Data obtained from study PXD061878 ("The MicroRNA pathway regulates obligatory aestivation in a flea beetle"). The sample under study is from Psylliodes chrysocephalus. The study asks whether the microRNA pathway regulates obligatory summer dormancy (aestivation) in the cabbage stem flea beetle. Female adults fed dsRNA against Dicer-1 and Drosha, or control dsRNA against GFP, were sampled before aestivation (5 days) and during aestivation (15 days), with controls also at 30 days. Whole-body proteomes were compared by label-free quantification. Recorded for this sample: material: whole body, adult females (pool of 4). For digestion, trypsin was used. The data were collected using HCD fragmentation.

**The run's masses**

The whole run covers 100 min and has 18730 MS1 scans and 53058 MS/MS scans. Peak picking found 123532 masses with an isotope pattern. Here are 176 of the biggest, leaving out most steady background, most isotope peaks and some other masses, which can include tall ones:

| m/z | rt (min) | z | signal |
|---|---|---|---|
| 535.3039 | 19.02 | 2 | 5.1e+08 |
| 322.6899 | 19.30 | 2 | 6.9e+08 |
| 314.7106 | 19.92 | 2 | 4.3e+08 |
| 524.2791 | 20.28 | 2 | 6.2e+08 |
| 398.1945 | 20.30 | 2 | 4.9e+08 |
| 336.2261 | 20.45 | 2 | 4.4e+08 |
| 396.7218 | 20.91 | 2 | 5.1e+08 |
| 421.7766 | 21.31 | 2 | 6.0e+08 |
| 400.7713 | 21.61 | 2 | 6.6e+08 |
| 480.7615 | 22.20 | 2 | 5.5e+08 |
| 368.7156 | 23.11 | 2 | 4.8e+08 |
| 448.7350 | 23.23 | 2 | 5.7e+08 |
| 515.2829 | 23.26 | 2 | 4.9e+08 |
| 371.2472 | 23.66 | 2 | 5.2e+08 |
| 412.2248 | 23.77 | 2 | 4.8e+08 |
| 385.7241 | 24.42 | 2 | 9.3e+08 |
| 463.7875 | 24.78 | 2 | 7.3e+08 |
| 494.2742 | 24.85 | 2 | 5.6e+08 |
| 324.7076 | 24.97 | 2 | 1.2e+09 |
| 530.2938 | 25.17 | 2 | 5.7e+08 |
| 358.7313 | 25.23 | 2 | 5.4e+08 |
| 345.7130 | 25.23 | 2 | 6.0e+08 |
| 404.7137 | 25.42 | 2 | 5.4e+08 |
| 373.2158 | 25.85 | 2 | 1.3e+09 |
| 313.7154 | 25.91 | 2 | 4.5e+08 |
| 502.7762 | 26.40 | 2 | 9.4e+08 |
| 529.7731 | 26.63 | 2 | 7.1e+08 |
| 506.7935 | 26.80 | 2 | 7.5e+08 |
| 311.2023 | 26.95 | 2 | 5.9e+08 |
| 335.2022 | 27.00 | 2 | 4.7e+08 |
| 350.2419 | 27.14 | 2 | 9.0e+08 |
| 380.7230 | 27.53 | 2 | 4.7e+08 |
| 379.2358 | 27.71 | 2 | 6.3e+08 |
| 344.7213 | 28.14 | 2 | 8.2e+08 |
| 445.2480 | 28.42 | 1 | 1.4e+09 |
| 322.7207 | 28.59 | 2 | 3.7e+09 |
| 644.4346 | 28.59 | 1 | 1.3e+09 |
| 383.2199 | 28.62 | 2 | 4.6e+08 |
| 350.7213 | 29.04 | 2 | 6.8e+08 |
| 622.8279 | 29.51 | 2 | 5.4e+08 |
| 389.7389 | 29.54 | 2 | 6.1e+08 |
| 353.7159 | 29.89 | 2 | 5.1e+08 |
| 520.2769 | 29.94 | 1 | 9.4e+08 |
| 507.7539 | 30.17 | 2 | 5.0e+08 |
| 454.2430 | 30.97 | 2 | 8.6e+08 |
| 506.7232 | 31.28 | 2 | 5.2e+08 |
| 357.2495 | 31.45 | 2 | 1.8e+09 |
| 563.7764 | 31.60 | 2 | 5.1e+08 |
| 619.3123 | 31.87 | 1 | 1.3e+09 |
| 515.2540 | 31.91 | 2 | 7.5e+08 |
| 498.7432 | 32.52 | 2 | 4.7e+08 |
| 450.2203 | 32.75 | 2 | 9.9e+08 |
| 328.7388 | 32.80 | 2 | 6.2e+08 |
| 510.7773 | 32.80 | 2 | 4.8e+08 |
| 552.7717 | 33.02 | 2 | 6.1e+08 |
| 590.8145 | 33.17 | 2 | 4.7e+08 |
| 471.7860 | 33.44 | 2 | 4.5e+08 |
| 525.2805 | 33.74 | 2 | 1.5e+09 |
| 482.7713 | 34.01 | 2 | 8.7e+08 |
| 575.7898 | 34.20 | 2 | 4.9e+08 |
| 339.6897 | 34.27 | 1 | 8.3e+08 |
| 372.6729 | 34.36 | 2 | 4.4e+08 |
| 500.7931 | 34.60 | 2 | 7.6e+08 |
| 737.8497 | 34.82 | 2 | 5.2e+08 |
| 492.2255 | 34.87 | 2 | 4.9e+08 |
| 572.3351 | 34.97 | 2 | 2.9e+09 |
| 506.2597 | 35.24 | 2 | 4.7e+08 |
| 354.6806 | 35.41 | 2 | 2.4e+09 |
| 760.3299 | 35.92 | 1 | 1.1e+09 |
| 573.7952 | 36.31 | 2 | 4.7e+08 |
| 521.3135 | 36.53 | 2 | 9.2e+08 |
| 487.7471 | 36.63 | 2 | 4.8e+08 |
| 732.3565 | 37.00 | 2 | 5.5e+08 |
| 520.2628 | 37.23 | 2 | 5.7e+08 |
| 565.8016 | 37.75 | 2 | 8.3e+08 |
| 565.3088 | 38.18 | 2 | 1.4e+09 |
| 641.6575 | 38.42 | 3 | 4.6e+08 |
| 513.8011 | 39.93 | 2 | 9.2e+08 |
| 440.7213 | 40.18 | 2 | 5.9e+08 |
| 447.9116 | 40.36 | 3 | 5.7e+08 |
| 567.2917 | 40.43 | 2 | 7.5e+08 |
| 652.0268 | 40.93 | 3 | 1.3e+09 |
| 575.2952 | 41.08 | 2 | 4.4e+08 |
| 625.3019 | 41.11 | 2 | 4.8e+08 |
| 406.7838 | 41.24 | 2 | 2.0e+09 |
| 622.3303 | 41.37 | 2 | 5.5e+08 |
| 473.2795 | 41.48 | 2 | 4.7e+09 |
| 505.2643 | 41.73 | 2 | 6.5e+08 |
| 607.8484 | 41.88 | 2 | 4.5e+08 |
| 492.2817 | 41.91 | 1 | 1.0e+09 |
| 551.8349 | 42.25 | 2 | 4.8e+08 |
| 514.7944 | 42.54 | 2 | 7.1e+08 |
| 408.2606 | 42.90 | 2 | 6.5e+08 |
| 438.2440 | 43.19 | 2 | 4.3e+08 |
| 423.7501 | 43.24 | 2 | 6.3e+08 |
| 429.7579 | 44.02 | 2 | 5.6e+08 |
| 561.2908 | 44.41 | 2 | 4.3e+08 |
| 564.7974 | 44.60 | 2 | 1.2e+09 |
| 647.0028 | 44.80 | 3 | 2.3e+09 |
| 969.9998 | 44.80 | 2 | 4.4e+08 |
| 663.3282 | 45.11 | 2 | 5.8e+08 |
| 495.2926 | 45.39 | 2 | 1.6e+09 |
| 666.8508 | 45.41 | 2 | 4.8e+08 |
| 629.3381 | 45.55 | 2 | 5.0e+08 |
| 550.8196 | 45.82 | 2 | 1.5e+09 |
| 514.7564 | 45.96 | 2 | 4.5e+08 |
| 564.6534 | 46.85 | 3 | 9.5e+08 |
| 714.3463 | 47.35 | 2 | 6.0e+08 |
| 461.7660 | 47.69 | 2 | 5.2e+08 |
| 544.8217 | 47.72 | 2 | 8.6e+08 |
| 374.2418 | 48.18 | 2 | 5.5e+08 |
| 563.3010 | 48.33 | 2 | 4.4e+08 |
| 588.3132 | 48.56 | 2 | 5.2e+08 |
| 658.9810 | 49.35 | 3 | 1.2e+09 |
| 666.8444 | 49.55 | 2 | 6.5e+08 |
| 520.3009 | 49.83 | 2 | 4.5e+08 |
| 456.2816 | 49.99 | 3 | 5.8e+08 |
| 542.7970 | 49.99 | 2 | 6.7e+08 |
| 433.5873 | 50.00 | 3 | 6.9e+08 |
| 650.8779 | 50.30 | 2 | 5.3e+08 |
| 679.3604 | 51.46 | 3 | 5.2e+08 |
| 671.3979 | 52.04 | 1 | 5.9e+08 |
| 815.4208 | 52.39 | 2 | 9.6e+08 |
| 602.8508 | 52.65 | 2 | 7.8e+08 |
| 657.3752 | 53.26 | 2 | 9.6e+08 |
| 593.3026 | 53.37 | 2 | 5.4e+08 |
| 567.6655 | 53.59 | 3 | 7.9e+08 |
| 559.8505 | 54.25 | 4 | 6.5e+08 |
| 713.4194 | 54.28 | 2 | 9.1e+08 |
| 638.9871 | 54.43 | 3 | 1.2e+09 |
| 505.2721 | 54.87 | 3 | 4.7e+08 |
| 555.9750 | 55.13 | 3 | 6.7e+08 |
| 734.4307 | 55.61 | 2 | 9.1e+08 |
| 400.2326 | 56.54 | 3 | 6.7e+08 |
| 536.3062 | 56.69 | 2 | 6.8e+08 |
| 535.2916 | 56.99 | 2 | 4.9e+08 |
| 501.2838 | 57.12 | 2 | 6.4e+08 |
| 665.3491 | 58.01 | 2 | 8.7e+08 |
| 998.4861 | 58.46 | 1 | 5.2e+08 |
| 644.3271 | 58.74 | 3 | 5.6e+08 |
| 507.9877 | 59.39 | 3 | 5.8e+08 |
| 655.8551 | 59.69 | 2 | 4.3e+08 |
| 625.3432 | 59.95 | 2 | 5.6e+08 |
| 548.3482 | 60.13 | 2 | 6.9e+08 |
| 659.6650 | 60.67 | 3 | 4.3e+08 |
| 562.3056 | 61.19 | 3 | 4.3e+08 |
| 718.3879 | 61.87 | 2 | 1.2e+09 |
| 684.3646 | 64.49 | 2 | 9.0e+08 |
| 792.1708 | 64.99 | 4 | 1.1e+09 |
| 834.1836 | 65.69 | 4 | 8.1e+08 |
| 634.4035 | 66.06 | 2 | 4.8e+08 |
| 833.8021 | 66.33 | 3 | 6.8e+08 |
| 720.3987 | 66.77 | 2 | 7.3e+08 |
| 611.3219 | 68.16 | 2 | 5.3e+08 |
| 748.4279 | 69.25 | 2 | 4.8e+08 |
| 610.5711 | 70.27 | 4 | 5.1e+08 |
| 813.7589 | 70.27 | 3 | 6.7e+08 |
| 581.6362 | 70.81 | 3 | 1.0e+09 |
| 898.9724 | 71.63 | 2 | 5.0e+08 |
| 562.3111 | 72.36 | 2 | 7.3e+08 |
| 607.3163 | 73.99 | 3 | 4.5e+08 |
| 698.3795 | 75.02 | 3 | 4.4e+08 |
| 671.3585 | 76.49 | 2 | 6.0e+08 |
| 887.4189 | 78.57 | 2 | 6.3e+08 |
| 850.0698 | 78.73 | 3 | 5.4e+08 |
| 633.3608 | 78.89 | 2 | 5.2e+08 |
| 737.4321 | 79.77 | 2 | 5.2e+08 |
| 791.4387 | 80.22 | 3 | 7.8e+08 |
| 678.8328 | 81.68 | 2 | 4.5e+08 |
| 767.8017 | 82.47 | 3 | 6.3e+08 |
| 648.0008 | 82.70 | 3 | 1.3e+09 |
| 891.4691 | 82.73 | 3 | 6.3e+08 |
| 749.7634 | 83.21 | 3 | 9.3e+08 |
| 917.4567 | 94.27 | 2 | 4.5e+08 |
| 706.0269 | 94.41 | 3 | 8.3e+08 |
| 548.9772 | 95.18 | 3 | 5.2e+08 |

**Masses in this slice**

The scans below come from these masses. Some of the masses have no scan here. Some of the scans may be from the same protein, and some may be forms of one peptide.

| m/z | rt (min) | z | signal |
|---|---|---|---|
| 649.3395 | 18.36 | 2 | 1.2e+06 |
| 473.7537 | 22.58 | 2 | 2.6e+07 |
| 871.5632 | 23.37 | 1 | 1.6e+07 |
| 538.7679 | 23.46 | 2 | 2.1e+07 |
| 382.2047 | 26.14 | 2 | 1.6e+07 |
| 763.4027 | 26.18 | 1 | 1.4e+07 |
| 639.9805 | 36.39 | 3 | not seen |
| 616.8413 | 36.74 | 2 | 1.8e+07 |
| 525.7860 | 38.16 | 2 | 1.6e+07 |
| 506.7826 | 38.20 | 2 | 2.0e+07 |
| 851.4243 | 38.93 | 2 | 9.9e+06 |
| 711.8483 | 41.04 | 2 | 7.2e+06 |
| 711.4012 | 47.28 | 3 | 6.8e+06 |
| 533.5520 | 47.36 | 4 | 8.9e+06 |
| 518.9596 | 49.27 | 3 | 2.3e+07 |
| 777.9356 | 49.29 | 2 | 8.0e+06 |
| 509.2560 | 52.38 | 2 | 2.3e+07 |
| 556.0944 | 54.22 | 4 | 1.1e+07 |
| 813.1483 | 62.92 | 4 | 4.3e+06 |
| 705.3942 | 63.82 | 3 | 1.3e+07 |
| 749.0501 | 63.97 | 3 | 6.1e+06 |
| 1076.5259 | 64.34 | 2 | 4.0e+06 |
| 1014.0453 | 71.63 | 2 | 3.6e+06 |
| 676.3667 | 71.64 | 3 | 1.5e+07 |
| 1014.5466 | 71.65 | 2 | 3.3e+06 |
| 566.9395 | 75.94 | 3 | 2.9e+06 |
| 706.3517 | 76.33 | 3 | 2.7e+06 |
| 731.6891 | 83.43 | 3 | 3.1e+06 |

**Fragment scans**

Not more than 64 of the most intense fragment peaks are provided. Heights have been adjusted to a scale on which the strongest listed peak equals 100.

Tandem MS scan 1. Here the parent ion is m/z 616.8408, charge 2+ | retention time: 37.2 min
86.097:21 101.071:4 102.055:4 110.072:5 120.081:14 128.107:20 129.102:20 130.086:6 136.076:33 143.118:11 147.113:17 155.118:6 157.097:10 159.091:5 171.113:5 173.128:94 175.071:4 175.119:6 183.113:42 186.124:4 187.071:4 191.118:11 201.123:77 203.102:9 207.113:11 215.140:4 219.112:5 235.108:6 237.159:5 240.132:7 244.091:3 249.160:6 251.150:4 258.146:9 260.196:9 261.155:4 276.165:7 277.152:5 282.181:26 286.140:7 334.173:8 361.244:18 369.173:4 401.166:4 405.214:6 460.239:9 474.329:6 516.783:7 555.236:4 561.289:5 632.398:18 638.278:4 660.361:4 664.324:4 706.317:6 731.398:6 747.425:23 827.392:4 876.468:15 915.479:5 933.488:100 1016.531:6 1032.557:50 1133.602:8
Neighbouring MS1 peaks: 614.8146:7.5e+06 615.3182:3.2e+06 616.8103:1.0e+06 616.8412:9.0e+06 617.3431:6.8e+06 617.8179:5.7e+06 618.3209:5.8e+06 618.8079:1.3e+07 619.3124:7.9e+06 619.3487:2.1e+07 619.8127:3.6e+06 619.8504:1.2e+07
Candidates: {"VTVGEDGTITIK": 0.75}
Ions assigned: 86.097 [immonium L/I], 102.055 [immonium E], 129.102 [y1-H2O], 130.086 [y1-NH3], 147.113 [y1], 157.097 [internal VG], 173.128 [a2], 183.113 [b2-H2O], 187.071 [internal GE], 201.123 [b2], 215.140 [internal TI], 240.132 [internal TVG-H2O], 258.146 [internal TVG], 260.196 [y2], 282.181 [b3-H2O], 286.140 [internal VGE], 361.244 [y3], 401.166 [internal VGED], 474.329 [y4], 516.783 [y10(2+)], 632.398 [y6], 747.425 [y7], 876.468 [y8], 915.479 [y9-H2O], 933.488 [y9], 1032.557 [y10], 1133.602 [y11]

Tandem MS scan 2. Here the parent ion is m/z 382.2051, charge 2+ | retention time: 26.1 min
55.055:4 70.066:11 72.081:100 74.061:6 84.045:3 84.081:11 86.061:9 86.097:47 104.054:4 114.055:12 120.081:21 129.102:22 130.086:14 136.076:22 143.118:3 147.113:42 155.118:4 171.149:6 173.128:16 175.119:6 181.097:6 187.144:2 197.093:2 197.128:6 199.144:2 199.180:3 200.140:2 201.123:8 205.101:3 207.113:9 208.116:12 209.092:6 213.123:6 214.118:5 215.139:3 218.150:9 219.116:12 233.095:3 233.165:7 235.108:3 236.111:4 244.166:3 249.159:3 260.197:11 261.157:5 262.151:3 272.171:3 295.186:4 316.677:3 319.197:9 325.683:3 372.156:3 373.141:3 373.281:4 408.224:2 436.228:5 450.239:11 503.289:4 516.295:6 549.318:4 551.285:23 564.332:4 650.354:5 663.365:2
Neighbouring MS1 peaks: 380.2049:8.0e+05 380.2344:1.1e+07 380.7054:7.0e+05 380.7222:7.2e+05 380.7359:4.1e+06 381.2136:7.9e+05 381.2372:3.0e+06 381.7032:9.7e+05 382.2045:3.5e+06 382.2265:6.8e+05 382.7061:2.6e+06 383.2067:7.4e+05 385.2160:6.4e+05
Candidates: {"(ac)-AVTMTAK": 0.99}
Protein: Alanine--tRNA ligase (PSYICH_LOCUS14923, A0A9P0DFT0)
Ions assigned: 72.081 [immonium V], 74.061 [immonium T], 84.081 [immonium K-NH3], 86.061 [a1], 104.054 [immonium M], 114.055 [b1], 129.102 [y1-H2O], 130.086 [y1-NH3], 147.113 [y1], 200.140 [y2-H2O], 201.123 [y2-NH3], 205.101 [internal TM-CO], 213.123 [b2], 218.150 [y2], 233.095 [internal TM], 316.677 [y6-H2O(2+)], 319.197 [y3], 325.683 [y6(2+)], 450.239 [y4], 551.285 [y5], 650.354 [y6]

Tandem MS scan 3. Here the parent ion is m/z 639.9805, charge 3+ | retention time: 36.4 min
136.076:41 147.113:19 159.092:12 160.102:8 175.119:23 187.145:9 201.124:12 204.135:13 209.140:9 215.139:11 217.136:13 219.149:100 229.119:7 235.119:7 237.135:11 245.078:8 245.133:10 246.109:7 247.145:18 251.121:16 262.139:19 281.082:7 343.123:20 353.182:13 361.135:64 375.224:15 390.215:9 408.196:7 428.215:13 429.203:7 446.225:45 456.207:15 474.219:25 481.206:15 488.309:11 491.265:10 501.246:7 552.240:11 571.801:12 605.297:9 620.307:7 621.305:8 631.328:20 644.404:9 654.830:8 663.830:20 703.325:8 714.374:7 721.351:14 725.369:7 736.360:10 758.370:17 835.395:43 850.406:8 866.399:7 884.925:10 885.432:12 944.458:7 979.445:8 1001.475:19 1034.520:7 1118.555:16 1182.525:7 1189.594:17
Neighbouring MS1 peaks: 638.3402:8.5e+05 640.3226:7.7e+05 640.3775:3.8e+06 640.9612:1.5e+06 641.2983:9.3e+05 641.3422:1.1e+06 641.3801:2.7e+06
Candidates: {"FVDEVHAGQEC(cam)GVLLDK selected as M+2": 0.99}
Protein: Alanine--tRNA ligase (PSYICH_LOCUS14923, A0A9P0DFT0)
Ions assigned: 147.113 [y1], 219.149 [a2], 247.145 [b2], 262.139 [y2], 375.224 [y3], 481.206 [internal DEVH], 488.309 [y4], 644.404 [y6], 654.830 [y12-H2O(2+)], 663.830 [y12(2+)], 835.395 [y15(2+)], 884.925 [y16(2+)], 885.432 [y16(2+)+i], 1118.555 [y10], 1189.594 [y11]

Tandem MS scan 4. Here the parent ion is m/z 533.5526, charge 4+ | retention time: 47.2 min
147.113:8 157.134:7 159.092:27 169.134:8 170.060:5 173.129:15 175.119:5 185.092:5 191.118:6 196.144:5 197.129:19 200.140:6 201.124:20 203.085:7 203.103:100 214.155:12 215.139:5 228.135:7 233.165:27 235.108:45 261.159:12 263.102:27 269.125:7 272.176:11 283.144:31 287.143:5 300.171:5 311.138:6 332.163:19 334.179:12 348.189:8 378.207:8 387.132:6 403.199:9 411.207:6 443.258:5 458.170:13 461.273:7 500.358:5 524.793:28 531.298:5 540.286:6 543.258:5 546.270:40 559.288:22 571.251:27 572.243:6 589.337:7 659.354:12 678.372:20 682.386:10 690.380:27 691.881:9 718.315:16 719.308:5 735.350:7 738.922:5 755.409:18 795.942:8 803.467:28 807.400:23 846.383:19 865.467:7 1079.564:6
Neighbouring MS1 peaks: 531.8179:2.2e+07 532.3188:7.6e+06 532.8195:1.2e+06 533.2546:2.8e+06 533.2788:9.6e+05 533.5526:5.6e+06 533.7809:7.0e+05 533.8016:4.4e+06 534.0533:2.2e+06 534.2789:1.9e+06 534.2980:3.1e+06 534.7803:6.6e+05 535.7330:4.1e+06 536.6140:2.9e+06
Candidates: {"QIWLNLGVKPSHVLPGNMK": 0.90}
Protein: Alanine--tRNA ligase (PSYICH_LOCUS14923, A0A9P0DFT0)
Ions assigned: 147.113 [y1], 159.092 [immonium W], 214.155 [a2], 540.286 [y10(2+)], 546.270 [y5], 659.354 [y6], 738.922 [y14(2+)], 795.942 [y15(2+)], 1079.564 [y10]

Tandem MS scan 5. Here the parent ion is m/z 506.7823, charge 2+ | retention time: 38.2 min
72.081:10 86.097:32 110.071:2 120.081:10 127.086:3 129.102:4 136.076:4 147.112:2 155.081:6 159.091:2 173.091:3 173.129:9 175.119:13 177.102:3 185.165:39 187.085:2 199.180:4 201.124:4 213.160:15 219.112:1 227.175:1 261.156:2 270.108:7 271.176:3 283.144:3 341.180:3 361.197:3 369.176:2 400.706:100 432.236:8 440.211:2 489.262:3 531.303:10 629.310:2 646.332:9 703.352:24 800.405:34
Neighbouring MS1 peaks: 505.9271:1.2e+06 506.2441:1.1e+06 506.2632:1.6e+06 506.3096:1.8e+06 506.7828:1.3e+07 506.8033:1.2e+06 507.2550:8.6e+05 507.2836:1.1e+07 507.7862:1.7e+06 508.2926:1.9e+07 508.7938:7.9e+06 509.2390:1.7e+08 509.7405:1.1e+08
Candidates: {"VLPGDVAWR": 0.99}
Protein: Alanine--tRNA ligase (PSYICH_LOCUS14923, A0A9P0DFT0)
Ions assigned: 72.081 [immonium V], 86.097 [immonium L/I], 127.086 [internal PG-CO], 155.081 [internal PG], 159.091 [immonium W], 175.119 [y1], 185.165 [a2], 213.160 [b2], 270.108 [internal PGD], 361.197 [y2], 369.176 [internal PGDV], 400.706 [y7(2+)], 432.236 [y3], 440.211 [internal PGDVA], 531.303 [y4], 629.310 [y5-NH3], 646.332 [y5], 703.352 [y6], 800.405 [y7]

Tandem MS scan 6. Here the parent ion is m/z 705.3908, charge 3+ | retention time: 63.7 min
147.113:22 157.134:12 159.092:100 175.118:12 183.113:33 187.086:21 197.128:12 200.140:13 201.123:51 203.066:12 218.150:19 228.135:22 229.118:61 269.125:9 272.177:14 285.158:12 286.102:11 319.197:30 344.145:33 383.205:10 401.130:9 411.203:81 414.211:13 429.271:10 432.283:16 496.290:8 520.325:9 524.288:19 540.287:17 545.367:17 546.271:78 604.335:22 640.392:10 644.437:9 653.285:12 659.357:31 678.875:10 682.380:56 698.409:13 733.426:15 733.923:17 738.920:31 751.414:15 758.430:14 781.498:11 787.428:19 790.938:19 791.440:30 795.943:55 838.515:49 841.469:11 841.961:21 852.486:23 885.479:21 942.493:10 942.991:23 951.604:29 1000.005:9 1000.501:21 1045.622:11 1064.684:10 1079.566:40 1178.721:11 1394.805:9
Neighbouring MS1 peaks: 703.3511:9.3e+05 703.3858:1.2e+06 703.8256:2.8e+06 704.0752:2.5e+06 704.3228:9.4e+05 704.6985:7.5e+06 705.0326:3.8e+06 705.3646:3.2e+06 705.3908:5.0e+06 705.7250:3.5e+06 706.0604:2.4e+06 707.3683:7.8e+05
Against scan 4, the neutral mass is about 17.03 Da lighter. Shared peaks include scan 4's y1, y5, y6, y10, y10(2+), y14(2+) and y15(2+).
Candidates: {"(pyro)-QIWLNLGVKPSHVLPGNMK": 0.99}
Protein: Alanine--tRNA ligase (PSYICH_LOCUS14923, A0A9P0DFT0)
Ions assigned: 147.113 [y1], 159.092 [immonium W], 197.128 [a2], 200.140 [internal LN-CO], 228.135 [internal LN], 269.125 [internal PGN], 285.158 [internal NLG], 383.205 [a3], 411.203 [b3], 414.211 [internal WLN], 496.290 [a4], 524.288 [b4], 540.287 [y10(2+)], 546.271 [y5], 604.335 [y11(2+)], 659.357 [y6], 678.875 [b12(2+)], 682.380 [y13(2+)], 738.920 [y14(2+)], 751.414 [b6], 758.430 [y7], 787.428 [y15-NH3(2+)], 795.943 [y15(2+)], 852.486 [y16(2+)], 1079.566 [y10]

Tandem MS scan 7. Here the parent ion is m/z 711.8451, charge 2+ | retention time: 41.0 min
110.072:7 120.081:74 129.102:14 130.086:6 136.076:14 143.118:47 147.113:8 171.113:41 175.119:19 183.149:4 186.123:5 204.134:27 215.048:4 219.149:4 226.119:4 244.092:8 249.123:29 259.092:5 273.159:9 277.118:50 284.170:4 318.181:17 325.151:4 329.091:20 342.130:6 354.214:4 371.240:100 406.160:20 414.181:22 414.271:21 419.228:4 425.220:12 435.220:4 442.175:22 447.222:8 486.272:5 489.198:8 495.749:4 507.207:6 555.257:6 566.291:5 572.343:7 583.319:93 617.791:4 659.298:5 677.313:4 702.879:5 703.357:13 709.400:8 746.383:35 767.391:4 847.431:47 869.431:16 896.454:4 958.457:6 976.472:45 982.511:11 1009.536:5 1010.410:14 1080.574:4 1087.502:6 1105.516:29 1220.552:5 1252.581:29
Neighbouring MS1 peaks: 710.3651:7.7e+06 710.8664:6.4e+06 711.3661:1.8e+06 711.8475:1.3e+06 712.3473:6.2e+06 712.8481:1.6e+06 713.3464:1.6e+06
Candidates: {"AVFEETYPDPVR": 0.90}
Protein: Alanine--tRNA ligase (PSYICH_LOCUS14923, A0A9P0DFT0)
Ions assigned: 120.081 [immonium F], 136.076 [immonium Y], 143.118 [a2], 171.113 [b2], 175.119 [y1], 249.123 [internal FE-CO], 259.092 [internal EE], 277.118 [internal FE], 318.181 [b3], 354.214 [y3-NH3], 371.240 [y3], 406.160 [internal FEE], 419.228 [a4], 447.222 [b4], 486.272 [y4], 507.207 [internal FEET], 566.291 [y5-NH3], 583.319 [y5], 617.791 [y10-H2O(2+)], 659.298 [b6-H2O], 677.313 [b6], 746.383 [y6], 847.431 [y7], 958.457 [y8-H2O], 976.472 [y8], 1087.502 [y9-H2O], 1105.516 [y9], 1252.581 [y10]

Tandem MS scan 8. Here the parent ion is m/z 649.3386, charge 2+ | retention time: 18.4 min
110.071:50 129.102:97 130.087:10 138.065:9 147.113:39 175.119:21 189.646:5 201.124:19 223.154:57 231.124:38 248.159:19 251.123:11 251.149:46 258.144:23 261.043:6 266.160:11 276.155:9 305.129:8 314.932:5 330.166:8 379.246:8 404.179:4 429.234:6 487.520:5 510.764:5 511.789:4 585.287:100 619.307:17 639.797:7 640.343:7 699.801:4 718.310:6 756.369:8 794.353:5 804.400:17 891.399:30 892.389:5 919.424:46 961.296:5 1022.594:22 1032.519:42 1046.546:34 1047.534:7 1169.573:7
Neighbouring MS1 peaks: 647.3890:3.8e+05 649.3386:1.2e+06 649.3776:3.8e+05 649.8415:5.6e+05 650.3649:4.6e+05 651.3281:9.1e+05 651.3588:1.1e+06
Candidates: {"KHIDC(cam)GLGLER": 0.85}
Protein: Alanine--tRNA ligase (PSYICH_LOCUS14923, A0A9P0DFT0)
Ions assigned: 110.071 [immonium H], 175.119 [y1], 266.160 [b2], 379.246 [b3], 585.287 [y10(2+)], 640.343 [prec-H2O(2+)], 804.400 [y7], 919.424 [y8], 1032.519 [y9], 1169.573 [y10]

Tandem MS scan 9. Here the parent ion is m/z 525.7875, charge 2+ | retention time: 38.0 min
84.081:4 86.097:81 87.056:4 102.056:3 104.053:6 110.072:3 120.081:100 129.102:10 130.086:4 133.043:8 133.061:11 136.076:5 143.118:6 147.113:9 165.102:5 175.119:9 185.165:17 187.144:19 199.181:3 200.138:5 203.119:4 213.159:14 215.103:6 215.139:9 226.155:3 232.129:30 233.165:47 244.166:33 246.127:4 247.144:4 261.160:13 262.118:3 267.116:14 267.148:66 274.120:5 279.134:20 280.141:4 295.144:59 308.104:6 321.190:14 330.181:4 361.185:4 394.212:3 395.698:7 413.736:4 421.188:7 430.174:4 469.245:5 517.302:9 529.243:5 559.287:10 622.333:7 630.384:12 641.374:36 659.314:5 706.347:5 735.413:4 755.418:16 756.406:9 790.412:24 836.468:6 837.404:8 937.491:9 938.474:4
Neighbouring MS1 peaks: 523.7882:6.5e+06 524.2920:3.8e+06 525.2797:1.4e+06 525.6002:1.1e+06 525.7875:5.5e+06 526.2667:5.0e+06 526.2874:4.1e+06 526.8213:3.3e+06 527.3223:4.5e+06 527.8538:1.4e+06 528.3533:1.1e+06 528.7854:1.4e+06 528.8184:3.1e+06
Candidates: {"IFC(cam)LSSVPK": 0.99}
Protein: Alanine--tRNA ligase (PSYICH_LOCUS14923, A0A9P0DFT0)
Ions assigned: 84.081 [immonium K-NH3], 86.097 [immonium L/I], 120.081 [immonium F], 129.102 [y1-H2O], 130.086 [y1-NH3], 133.043 [immonium C(cam)], 147.113 [y1], 226.155 [y2-H2O], 233.165 [a2], 244.166 [y2], 246.127 [internal C(cam)L-CO], 261.160 [b2], 274.120 [internal C(cam)L], 308.104 [internal FC(cam)], 421.188 [b3], 469.245 [y8(2+)], 517.302 [y5], 630.384 [y6], 790.412 [y7], 937.491 [y8]

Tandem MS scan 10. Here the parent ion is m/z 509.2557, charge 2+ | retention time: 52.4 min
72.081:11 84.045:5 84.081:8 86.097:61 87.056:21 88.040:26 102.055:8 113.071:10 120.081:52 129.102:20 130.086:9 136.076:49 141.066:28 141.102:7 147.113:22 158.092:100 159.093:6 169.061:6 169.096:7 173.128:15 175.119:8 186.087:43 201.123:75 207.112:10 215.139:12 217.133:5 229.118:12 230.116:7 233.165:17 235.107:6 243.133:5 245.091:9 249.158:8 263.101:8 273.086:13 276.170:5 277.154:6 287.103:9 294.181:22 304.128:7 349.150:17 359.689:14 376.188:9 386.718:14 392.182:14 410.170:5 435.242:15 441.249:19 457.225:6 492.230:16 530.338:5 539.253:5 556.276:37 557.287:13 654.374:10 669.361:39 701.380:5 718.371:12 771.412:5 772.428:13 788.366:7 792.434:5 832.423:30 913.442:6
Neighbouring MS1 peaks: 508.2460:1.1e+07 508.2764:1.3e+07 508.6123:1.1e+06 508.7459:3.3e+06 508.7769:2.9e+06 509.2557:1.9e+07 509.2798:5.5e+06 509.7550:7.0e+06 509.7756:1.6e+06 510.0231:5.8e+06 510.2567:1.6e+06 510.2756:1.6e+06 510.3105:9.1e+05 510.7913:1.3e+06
Candidates: {"NAYIDFFK": 0.99}
Protein: Alanine--tRNA ligase (PSYICH_LOCUS14923, A0A9P0DFT0)
Ions assigned: 84.081 [immonium K-NH3], 86.097 [immonium L/I], 87.056 [a1], 88.040 [immonium D], 120.081 [immonium F], 129.102 [y1-H2O], 130.086 [y1-NH3], 136.076 [immonium Y], 147.113 [y1], 158.092 [a2], 169.061 [b2-NH3], 186.087 [b2], 201.123 [internal ID-CO], 207.112 [internal AY-CO], 229.118 [internal ID], 235.107 [internal AY], 263.101 [internal DF], 276.170 [y2-H2O], 277.154 [y2-NH3], 294.181 [y2], 349.150 [b3], 376.188 [internal IDF], 392.182 [internal YID], 410.170 [internal DFF], 441.249 [y3], 539.253 [y4-NH3], 556.276 [y4], 669.361 [y5], 832.423 [y6]

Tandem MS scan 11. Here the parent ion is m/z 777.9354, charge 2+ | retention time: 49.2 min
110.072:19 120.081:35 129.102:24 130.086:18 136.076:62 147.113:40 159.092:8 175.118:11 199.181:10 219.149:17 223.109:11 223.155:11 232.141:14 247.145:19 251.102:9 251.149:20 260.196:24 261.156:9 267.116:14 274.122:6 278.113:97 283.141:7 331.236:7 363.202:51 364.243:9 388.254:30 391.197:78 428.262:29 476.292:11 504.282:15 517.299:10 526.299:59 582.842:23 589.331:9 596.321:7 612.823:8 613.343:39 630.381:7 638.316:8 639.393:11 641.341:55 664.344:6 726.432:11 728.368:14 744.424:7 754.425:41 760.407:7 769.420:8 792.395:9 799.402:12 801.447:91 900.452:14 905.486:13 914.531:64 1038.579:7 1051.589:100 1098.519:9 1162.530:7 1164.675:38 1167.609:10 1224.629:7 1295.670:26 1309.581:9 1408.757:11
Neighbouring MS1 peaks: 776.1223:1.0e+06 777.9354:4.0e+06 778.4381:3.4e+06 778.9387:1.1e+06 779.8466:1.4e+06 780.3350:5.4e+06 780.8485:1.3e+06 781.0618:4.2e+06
Candidates: {"GGYIIHIGNLEGALK": 0.99}
Protein: Alanine--tRNA ligase (PSYICH_LOCUS14923, A0A9P0DFT0)
Ions assigned: 110.072 [immonium H], 129.102 [y1-H2O], 130.086 [y1-NH3], 136.076 [immonium Y], 147.113 [y1], 223.155 [internal IH-CO], 251.149 [internal IH], 260.196 [y2], 278.113 [b3], 331.236 [y3], 363.202 [a4], 388.254 [y4], 391.197 [b4], 504.282 [b5], 517.299 [y5], 526.299 [y10(2+)], 582.842 [y11(2+)], 612.823 [b12(2+)], 630.381 [y6], 641.341 [b6], 726.432 [a7], 744.424 [y7], 754.425 [b7], 769.420 [prec-NH3(2+)], 801.447 [y8], 914.531 [y9], 1038.579 [b10], 1051.589 [y10], 1164.675 [y11], 1167.609 [b11], 1224.629 [b12], 1295.670 [b13], 1408.757 [b14]
Another precursor seems to contribute: VFFDM(ox)TADGQPVGR, 2+, precursor 778.36. Ions: 175.118 [y1], 232.141 [y2], 247.145 [b2], 428.262 [y4], 613.343 [y6], 728.368 [y7], 799.402 [y8], 900.452 [y9], 1309.581 [y12]

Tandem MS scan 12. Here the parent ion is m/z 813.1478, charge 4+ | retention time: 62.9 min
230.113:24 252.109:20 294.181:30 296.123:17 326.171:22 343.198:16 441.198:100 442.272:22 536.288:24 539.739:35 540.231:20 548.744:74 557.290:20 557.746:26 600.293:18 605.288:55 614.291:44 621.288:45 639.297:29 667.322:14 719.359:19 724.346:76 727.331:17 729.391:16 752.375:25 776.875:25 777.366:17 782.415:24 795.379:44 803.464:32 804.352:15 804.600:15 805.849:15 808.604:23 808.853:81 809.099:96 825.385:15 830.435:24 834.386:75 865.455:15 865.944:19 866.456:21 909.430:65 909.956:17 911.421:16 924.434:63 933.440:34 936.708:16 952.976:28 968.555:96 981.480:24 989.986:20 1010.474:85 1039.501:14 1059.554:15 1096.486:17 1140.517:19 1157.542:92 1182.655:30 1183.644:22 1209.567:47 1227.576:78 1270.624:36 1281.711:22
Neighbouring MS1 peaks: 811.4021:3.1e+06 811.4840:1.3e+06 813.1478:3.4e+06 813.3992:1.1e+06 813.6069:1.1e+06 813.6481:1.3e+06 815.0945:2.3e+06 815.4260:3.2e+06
Candidates: {"NHTYVHSSSTIPLDDPTLLFTNAGMNQFK selected as M+1": 0.99}
Protein: Alanine--tRNA ligase (PSYICH_LOCUS14923, A0A9P0DFT0)
Ions assigned: 252.109 [b2], 294.181 [y2], 326.171 [internal PLD], 441.198 [internal PLDD], 536.288 [y4], 548.744 [b10-H2O(2+)], 557.746 [b10(2+)], 605.288 [b11-H2O(2+)], 614.291 [b11(2+)], 639.297 [internal PLDDPT], 667.322 [y5], 719.359 [b13(2+)], 724.346 [y6], 776.875 [b14(2+)], 795.379 [y7], 825.385 [b15-H2O(2+)], 834.386 [b15(2+)], 909.430 [y8], 924.434 [b17-H2O(2+)], 933.440 [b17(2+)], 989.986 [b18(2+)], 1010.474 [y9], 1096.486 [b10-H2O], 1140.517 [y10-NH3], 1157.542 [y10], 1209.567 [b11-H2O], 1227.576 [b11], 1270.624 [y11]

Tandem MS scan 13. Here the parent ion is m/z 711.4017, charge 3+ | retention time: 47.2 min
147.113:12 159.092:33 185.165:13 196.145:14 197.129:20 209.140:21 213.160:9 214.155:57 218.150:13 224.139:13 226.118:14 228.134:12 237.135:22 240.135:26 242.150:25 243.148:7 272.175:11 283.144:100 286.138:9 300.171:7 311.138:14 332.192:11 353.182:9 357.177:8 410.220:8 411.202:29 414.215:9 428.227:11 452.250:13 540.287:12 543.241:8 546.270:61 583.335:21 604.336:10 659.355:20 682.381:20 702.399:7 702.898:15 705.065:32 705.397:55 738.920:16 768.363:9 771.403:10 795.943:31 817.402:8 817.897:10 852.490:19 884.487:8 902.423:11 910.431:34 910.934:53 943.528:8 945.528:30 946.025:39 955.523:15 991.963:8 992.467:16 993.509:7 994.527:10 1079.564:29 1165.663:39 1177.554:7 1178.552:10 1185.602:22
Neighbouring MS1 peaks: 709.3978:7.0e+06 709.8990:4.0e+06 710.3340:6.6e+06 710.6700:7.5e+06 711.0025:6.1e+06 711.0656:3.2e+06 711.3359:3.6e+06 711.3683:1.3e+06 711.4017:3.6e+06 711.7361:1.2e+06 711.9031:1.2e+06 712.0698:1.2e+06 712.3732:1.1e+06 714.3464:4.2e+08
Candidates: {"QIWLNLGVKPSHVLPGNMK selected as M+1": 0.99}
Protein: Alanine--tRNA ligase (PSYICH_LOCUS14923, A0A9P0DFT0)
Ions assigned: 147.113 [y1], 159.092 [immonium W], 185.165 [internal VL-CO], 209.140 [internal HV-CO], 213.160 [internal VL], 214.155 [a2], 224.139 [b2-H2O], 228.134 [internal LN], 237.135 [internal HV], 242.150 [b2], 272.175 [internal IW-CO], 300.171 [internal IW], 410.220 [b3-H2O], 411.202 [b3-NH3], 414.215 [internal WLN], 428.227 [b3], 540.287 [y10(2+)], 546.270 [y5], 604.336 [y11(2+)], 659.355 [y6], 682.381 [y13(2+)], 705.065 [prec-H2O(3+)], 705.397 [prec-NH3(3+)], 738.920 [y14(2+)], 795.943 [y15(2+)], 852.490 [y16(2+)], 945.528 [y17(2+)], 946.025 [y17(2+)+i], 1079.564 [y10]

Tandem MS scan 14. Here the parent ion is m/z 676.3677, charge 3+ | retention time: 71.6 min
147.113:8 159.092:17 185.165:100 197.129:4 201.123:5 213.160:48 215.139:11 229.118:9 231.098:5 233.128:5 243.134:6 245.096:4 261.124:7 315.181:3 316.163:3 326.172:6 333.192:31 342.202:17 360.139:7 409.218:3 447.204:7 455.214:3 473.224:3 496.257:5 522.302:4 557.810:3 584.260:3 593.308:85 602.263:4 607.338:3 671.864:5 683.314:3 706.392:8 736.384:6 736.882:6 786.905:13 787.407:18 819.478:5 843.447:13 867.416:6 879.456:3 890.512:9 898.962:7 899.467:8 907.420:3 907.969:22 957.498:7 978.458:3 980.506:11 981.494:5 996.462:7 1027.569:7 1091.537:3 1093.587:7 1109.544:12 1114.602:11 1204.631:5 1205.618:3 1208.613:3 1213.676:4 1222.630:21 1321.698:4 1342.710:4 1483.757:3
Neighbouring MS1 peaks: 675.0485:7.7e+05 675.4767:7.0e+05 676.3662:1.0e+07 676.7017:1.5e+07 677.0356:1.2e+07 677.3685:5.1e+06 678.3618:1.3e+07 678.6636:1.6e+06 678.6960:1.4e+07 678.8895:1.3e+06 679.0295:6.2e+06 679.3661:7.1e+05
Candidates: {"IVELTEEVSHALIPYWK": 0.99}
Protein: Alanine--tRNA ligase (PSYICH_LOCUS14923, A0A9P0DFT0)
Ions assigned: 147.113 [y1], 159.092 [immonium W], 185.165 [a2], 197.129 [internal LT-H2O], 201.123 [internal VE-CO], 213.160 [b2], 215.139 [internal LT], 229.118 [internal VE], 231.098 [internal TE], 233.128 [internal PY-CO], 243.134 [internal EL], 261.124 [internal PY], 315.181 [y2-H2O], 316.163 [y2-NH3], 333.192 [y2], 342.202 [b3], 360.139 [internal TEE], 409.218 [internal SHAL], 447.204 [internal PYW], 473.224 [internal ELTE], 496.257 [y3], 557.810 [y9(2+)], 593.308 [y4], 607.338 [y10(2+)], 671.864 [y11(2+)], 706.392 [y5], 736.384 [y12(2+)], 736.882 [y12(2+)+i], 786.905 [y13(2+)], 787.407 [y13(2+)+i], 819.478 [y6], 843.447 [y14(2+)], 890.512 [y7], 898.962 [y15-H2O(2+)], 899.467 [y15-H2O(2+)+i], 907.969 [y15(2+)], 957.498 [y16(2+)], 1027.569 [y8], 1114.602 [y9], 1208.613 [b11], 1213.676 [y10], 1321.698 [b12], 1342.710 [y11]

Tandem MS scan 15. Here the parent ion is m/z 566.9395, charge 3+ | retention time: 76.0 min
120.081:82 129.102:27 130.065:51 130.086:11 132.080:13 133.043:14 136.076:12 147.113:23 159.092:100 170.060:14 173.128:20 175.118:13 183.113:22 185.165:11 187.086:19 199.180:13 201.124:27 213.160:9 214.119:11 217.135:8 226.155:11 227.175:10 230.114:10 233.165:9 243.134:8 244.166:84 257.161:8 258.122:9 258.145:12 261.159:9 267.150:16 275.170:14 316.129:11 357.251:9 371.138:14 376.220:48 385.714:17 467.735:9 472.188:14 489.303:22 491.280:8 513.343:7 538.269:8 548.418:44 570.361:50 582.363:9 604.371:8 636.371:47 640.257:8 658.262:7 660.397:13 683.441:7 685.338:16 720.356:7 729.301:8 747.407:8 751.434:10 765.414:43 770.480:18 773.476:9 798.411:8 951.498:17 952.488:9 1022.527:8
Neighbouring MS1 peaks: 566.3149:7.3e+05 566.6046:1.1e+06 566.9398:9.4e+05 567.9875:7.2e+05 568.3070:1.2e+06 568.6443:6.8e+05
Candidates: {"EVC(cam)TWAWEFLTQK selected as M+1": 0.99}
Protein: Alanine--tRNA ligase (PSYICH_LOCUS14923, A0A9P0DFT0)
Ions assigned: 120.081 [immonium F], 129.102 [y1-H2O], 130.086 [y1-NH3], 133.043 [immonium C(cam)], 147.113 [y1], 159.092 [immonium W], 201.124 [a2], 230.114 [internal TQ], 233.165 [internal FL-CO], 257.161 [y2-H2O], 258.122 [internal WA], 258.145 [y2-NH3], 261.159 [internal FL], 275.170 [y2], 316.129 [internal WE], 371.138 [b3-H2O], 376.220 [y3], 467.735 [y7-NH3(2+)], 472.188 [b4-H2O], 489.303 [y4], 636.371 [y5], 658.262 [b5-H2O], 729.301 [b6-H2O], 747.407 [y6-H2O], 765.414 [y6], 951.498 [y7], 1022.527 [y8]

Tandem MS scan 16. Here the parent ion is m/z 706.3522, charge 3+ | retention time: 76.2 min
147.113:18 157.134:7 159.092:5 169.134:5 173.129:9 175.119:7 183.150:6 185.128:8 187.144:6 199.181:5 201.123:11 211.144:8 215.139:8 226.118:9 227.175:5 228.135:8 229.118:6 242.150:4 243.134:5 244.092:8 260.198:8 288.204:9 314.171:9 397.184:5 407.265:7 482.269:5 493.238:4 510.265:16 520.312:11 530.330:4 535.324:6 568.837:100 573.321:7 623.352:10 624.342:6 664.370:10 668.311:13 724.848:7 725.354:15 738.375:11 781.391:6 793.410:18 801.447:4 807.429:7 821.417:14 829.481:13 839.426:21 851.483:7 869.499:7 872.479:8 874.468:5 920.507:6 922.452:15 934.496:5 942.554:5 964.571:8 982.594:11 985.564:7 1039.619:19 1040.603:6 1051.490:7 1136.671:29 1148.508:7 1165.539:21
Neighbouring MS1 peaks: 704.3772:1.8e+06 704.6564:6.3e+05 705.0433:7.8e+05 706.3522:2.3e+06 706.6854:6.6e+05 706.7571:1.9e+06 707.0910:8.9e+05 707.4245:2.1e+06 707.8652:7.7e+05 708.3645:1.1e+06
Candidates: {"NPQGIIDTINEEEEQFLK": 0.99}
Protein: Alanine--tRNA ligase (PSYICH_LOCUS14923, A0A9P0DFT0)
Ions assigned: 147.113 [y1], 260.198 [y2], 397.184 [b4], 407.265 [y3], 482.269 [a5], 493.238 [b5-NH3], 510.265 [b5], 535.324 [y4], 623.352 [b6], 664.370 [y5], 738.375 [b7], 793.410 [y6], 821.417 [b8-H2O], 839.426 [b8], 922.452 [y7], 934.496 [b9-H2O], 1051.490 [y8], 1148.508 [y9-NH3], 1165.539 [y9]

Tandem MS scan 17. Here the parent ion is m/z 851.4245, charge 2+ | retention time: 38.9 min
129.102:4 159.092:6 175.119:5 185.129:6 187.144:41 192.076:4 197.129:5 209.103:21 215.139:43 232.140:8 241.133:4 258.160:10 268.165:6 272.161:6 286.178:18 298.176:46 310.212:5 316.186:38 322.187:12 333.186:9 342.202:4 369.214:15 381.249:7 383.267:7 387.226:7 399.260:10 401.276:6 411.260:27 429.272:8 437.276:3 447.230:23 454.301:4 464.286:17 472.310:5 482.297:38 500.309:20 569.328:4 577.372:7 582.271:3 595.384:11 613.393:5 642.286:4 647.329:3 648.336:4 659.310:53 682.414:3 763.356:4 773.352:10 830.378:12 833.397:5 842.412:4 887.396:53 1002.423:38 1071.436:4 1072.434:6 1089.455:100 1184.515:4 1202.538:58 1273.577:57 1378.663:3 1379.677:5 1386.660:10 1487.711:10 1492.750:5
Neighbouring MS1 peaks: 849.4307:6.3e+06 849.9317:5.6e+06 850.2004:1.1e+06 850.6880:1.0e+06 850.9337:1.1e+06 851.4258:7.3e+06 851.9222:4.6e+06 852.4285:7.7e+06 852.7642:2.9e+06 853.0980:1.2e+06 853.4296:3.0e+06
Candidates: {"TLTIALSDGGNPDNTGR": 0.99}
Protein: Alanine--tRNA ligase (PSYICH_LOCUS14923, A0A9P0DFT0)
Ions assigned: 175.119 [y1], 185.129 [internal IA], 187.144 [a2], 197.129 [b2-H2O], 215.139 [b2], 232.140 [y2], 268.165 [internal TIA-H2O], 272.161 [internal ALS], 286.178 [internal TIA], 298.176 [b3-H2O], 316.186 [b3], 333.186 [y3], 399.260 [internal LTIA], 401.276 [a4], 411.260 [b4-H2O], 429.272 [b4], 447.230 [y4], 472.310 [a5], 482.297 [b5-H2O], 500.309 [b5], 595.384 [b6-H2O], 613.393 [b6], 642.286 [y6-NH3], 659.310 [y6], 682.414 [b7-H2O], 773.352 [y7], 830.378 [y8], 842.412 [prec-H2O(2+)], 887.396 [y9], 1002.423 [y10], 1071.436 [y11-H2O], 1072.434 [y11-NH3], 1089.455 [y11], 1202.538 [y12], 1273.577 [y13], 1386.660 [y14], 1487.711 [y15]

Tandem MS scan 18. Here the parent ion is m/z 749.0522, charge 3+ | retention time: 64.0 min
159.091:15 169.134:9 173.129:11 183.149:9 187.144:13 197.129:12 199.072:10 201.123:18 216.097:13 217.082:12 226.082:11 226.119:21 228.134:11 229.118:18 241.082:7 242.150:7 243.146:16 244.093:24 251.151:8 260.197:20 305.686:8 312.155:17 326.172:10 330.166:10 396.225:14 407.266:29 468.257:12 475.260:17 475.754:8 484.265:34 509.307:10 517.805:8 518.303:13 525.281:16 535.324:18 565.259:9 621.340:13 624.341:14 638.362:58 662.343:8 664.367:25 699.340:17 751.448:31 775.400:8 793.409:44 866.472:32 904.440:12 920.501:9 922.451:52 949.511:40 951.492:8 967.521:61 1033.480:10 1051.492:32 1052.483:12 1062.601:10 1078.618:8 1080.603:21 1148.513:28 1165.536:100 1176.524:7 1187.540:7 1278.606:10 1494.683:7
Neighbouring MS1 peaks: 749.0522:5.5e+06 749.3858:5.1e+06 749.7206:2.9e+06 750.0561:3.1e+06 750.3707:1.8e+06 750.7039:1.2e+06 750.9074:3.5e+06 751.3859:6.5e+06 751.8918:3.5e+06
Against scan 16, the neutral mass is about 128.10 Da heavier. Recurring here: scan 16's y2, y3, y4, y5, y6, y7, y8 and y9. Moved by the same mass: that scan's b4 to 525.281 (b5 here), b5 to 638.362 (b6 here), b6 to 751.448 (b7 here), b7 to 866.472 (b8 here), b8 to 967.521 (b9 here).
Candidates: {"KNPQGIIDTINEEEEQFLK": 0.99}
Protein: Alanine--tRNA ligase (PSYICH_LOCUS14923, A0A9P0DFT0)
Ions assigned: 199.072 [internal DT-H2O], 201.123 [internal ID-CO], 216.097 [internal NE-CO], 217.082 [internal DT], 226.082 [internal NE-H2O], 226.119 [b2-NH3], 228.134 [internal IN], 229.118 [internal ID], 243.146 [b2], 244.093 [internal NE], 260.197 [y2], 312.155 [internal IDT-H2O], 330.166 [internal IDT], 396.225 [internal PQGI], 407.266 [y3], 468.257 [b4], 475.260 [b9-H2O(2+)], 475.754 [b9-NH3(2+)], 484.265 [b9(2+)], 509.307 [internal PQGII], 518.303 [y4-NH3], 525.281 [b5], 535.324 [y4], 621.340 [b6-NH3], 638.362 [b6], 662.343 [b12(2+)], 664.367 [y5], 751.448 [b7], 775.400 [y6-H2O], 793.409 [y6], 866.472 [b8], 904.440 [y7-H2O], 922.451 [y7], 949.511 [b9-H2O], 967.521 [b9], 1033.480 [y8-H2O], 1051.492 [y8], 1062.601 [b10-H2O], 1080.603 [b10], 1148.513 [y9-NH3], 1165.536 [y9], 1494.683 [y12]

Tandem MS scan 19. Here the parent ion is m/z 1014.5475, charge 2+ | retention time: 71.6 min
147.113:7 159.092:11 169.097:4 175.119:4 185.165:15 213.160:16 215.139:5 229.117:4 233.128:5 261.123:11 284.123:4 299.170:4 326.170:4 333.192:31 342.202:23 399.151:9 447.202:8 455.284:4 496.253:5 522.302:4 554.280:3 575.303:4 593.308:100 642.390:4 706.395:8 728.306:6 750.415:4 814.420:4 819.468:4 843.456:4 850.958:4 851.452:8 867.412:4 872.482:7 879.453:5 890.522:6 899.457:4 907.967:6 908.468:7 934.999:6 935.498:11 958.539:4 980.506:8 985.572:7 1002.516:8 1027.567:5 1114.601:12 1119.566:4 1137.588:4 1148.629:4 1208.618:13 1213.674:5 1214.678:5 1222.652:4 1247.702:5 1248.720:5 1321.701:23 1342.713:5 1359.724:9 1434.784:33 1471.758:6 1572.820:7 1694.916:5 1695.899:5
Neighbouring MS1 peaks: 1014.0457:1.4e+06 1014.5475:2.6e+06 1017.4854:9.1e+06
Candidates: {"IVELTEEVSHALIPYWK selected as M+1": 0.99}
Protein: Alanine--tRNA ligase (PSYICH_LOCUS14923, A0A9P0DFT0)
Ions assigned: 147.113 [y1], 159.092 [immonium W], 185.165 [a2], 213.160 [b2], 215.139 [internal LT], 229.117 [internal VE], 233.128 [internal PY-CO], 261.123 [internal PY], 333.192 [y2], 342.202 [b3], 447.202 [internal PYW], 455.284 [b4], 496.253 [y3], 593.308 [y4], 706.395 [y5], 814.420 [b7], 819.468 [y6], 843.456 [y14(2+)], 890.522 [y7], 899.457 [y15-NH3(2+)], 907.967 [y15(2+)], 908.468 [y15(2+)+i], 1027.567 [y8], 1114.601 [y9], 1119.566 [b10-H2O], 1137.588 [b10], 1208.618 [b11], 1213.674 [y10], 1214.678 [y10+i], 1321.701 [b12], 1342.713 [y11], 1434.784 [b13], 1471.758 [y12], 1572.820 [y13], 1694.916 [b15]

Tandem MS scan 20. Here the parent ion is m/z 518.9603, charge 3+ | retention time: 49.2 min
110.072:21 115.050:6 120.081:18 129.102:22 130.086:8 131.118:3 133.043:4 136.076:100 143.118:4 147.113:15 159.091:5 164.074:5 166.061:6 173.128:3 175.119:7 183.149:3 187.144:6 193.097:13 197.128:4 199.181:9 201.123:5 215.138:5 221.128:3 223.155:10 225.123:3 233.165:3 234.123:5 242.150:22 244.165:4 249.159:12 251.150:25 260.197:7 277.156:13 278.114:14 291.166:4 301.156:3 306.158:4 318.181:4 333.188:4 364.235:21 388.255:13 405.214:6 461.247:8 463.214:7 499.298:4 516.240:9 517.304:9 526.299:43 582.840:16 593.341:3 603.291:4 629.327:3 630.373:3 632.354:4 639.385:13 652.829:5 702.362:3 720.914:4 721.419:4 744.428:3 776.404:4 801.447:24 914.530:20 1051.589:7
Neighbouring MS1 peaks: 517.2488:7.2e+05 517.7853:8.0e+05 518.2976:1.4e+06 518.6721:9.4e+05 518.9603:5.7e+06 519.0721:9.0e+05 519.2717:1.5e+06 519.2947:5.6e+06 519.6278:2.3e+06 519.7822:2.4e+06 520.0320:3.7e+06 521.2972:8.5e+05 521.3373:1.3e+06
Same neutral mass as scan 11, at another charge and at about the same time. The peaks in common include that scan's y2, y4, y7, y8, y9, y10, y10(2+) and y11(2+).
Candidates: {"GGYIIHIGNLEGALK": 0.99}
Protein: Alanine--tRNA ligase (PSYICH_LOCUS14923, A0A9P0DFT0)
Ions assigned: 110.072 [immonium H], 115.050 [b2], 129.102 [y1-H2O], 130.086 [y1-NH3], 136.076 [immonium Y], 147.113 [y1], 223.155 [internal IH-CO], 242.150 [internal GAL], 249.159 [internal YI-CO], 251.150 [internal IH], 260.197 [y2], 277.156 [internal YI], 278.114 [b3], 364.235 [internal IIH], 388.255 [y4], 526.299 [y10(2+)], 582.840 [y11(2+)], 639.385 [y12(2+)], 720.914 [y13(2+)], 721.419 [y13(2+)+i], 744.428 [y7], 801.447 [y8], 914.530 [y9], 1051.589 [y10]

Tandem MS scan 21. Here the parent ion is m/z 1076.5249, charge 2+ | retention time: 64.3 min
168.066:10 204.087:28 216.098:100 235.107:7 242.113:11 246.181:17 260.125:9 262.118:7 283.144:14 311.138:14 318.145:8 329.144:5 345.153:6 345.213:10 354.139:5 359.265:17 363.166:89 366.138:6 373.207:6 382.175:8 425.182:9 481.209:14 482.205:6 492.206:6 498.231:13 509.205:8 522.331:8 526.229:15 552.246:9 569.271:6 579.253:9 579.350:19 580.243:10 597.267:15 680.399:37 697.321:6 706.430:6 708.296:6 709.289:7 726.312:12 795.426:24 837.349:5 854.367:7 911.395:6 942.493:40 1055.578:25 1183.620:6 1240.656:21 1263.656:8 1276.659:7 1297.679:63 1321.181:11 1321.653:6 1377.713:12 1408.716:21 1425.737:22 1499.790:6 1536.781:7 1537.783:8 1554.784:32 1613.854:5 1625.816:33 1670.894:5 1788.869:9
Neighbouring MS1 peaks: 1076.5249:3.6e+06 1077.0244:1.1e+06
Candidates: {"TNFYAEQGGQIFDTGYLVK selected as M+1": 0.99}
Protein: Alanine--tRNA ligase (PSYICH_LOCUS14923, A0A9P0DFT0)
Ions assigned: 216.098 [b2], 235.107 [internal YA], 246.181 [y2], 262.118 [internal NF], 283.144 [internal FY-CO], 311.138 [internal FY], 329.144 [internal AEQ], 345.153 [b3-H2O], 359.265 [y3], 363.166 [b3], 382.175 [internal FYA], 425.182 [internal NFY], 492.206 [internal YAEQ], 498.231 [a4], 509.205 [b4-NH3], 522.331 [y4], 526.229 [b4], 569.271 [a5], 579.253 [b5-H2O], 579.350 [y5], 580.243 [b5-NH3], 597.267 [b5], 680.399 [y6], 708.296 [b6-H2O], 709.289 [b6-NH3], 726.312 [b6], 795.426 [y7], 837.349 [b7-NH3], 854.367 [b7], 911.395 [b8], 942.493 [y8], 1055.578 [y9], 1240.656 [y11], 1297.679 [y12], 1408.716 [y13-NH3], 1425.737 [y13], 1536.781 [y14-H2O], 1537.783 [y14-H2O+i], 1554.784 [y14], 1625.816 [y15], 1788.869 [y16]

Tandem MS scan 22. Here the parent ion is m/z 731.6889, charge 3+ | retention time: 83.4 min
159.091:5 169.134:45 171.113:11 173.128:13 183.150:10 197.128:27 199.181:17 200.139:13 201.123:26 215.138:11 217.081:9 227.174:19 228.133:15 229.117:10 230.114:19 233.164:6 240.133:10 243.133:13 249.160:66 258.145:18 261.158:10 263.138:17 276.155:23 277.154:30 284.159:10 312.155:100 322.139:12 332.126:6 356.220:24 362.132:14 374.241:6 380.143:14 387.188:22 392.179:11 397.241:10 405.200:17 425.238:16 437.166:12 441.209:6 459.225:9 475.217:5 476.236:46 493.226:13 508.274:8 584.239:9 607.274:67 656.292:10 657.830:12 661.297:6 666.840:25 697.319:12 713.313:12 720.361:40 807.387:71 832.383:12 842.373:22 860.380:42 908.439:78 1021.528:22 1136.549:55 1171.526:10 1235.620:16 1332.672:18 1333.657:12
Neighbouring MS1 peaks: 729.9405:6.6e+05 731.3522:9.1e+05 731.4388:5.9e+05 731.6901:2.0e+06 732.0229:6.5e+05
Candidates: {"LYDTYGFPVDLTSLMAEEK selected as M+1": 0.99}
Protein: Alanine--tRNA ligase (PSYICH_LOCUS14923, A0A9P0DFT0)
Ions assigned: 169.134 [internal PV-CO], 173.128 [internal SL-CO], 197.128 [internal PV], 201.123 [internal SL], 215.138 [internal LT], 217.081 [internal DT], 229.117 [internal DL], 249.160 [a2], 258.145 [y2-H2O], 276.155 [y2], 277.154 [b2], 312.155 [internal PVD], 322.139 [internal TYG], 332.126 [internal MAE], 362.132 [internal YDT-H2O], 380.143 [internal YDT], 387.188 [y3-H2O], 392.179 [b3], 405.200 [y3], 425.238 [internal PVDL], 437.166 [internal DTYG], 459.225 [internal FPVD], 475.217 [b4-H2O], 476.236 [y4], 493.226 [b4], 607.274 [y5], 656.292 [b5], 657.830 [y12-H2O(2+)], 666.840 [y12(2+)], 713.313 [b6], 720.361 [y6], 807.387 [y7], 832.383 [a7], 842.373 [b7-H2O], 860.380 [b7], 908.439 [y8], 1021.528 [y9], 1136.549 [y10], 1171.526 [b10], 1235.620 [y11], 1332.672 [y12]

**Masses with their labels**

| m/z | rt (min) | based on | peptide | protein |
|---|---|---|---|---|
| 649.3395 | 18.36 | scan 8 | KHIDC(cam)GLGLER | Alanine--tRNA ligase (A0A9P0DFT0) |
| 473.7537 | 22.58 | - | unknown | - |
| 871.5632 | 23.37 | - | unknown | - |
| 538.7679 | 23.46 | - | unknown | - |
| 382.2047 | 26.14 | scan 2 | (ac)-AVTMTAK | Alanine--tRNA ligase (A0A9P0DFT0) |
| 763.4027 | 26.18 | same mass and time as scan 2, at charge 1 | (ac)-AVTMTAK | Alanine--tRNA ligase (A0A9P0DFT0) |
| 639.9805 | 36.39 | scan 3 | FVDEVHAGQEC(cam)GVLLDK selected as M+2 | Alanine--tRNA ligase (A0A9P0DFT0) |
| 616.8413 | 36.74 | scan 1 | VTVGEDGTITIK (uncertain) | - |
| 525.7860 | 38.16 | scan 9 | IFC(cam)LSSVPK | Alanine--tRNA ligase (A0A9P0DFT0) |
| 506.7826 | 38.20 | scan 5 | VLPGDVAWR | Alanine--tRNA ligase (A0A9P0DFT0) |
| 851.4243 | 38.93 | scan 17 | TLTIALSDGGNPDNTGR | Alanine--tRNA ligase (A0A9P0DFT0) |
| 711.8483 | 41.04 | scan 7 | AVFEETYPDPVR | Alanine--tRNA ligase (A0A9P0DFT0) |
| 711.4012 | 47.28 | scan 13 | QIWLNLGVKPSHVLPGNMK selected as M+1 | Alanine--tRNA ligase (A0A9P0DFT0) |
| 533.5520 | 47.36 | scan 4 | QIWLNLGVKPSHVLPGNMK | Alanine--tRNA ligase (A0A9P0DFT0) |
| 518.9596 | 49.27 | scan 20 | GGYIIHIGNLEGALK | Alanine--tRNA ligase (A0A9P0DFT0) |
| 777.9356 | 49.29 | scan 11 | GGYIIHIGNLEGALK | Alanine--tRNA ligase (A0A9P0DFT0) |
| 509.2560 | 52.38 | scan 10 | NAYIDFFK | Alanine--tRNA ligase (A0A9P0DFT0) |
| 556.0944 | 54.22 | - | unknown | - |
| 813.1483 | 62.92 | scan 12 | NHTYVHSSSTIPLDDPTLLFTNAGMNQFK selected as M+1 | Alanine--tRNA ligase (A0A9P0DFT0) |
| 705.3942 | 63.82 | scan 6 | (pyro)-QIWLNLGVKPSHVLPGNMK | Alanine--tRNA ligase (A0A9P0DFT0) |
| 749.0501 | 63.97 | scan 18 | KNPQGIIDTINEEEEQFLK | Alanine--tRNA ligase (A0A9P0DFT0) |
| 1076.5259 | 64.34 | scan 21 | TNFYAEQGGQIFDTGYLVK selected as M+1 | Alanine--tRNA ligase (A0A9P0DFT0) |
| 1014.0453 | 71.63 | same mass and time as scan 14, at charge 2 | IVELTEEVSHALIPYWK | Alanine--tRNA ligase (A0A9P0DFT0) |
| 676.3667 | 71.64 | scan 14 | IVELTEEVSHALIPYWK | Alanine--tRNA ligase (A0A9P0DFT0) |
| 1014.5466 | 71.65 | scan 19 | IVELTEEVSHALIPYWK selected as M+1 | Alanine--tRNA ligase (A0A9P0DFT0) |
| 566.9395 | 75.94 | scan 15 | EVC(cam)TWAWEFLTQK selected as M+1 | Alanine--tRNA ligase (A0A9P0DFT0) |
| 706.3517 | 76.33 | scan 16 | NPQGIIDTINEEEEQFLK | Alanine--tRNA ligase (A0A9P0DFT0) |
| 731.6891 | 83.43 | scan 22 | LYDTYGFPVDLTSLMAEEK selected as M+1 | Alanine--tRNA ligase (A0A9P0DFT0) |

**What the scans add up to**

- Scans 2, 3, 4, 5, 6, 7, 8, 9, 10, 11, 12, 13, 14, 15, 16, 17, 18, 19, 20, 21 and 22: 17 peptides of Alanine--tRNA ligase (PSYICH_LOCUS14923, A0A9P0DFT0). These scans cover residues 2-8, 12-19, 22-50, 113-125, 154-172, 236-246, 304-320, 366-384, 406-433, 518-553, 570-584, 685-696, 798-814 and 902-910 of its 967 residues.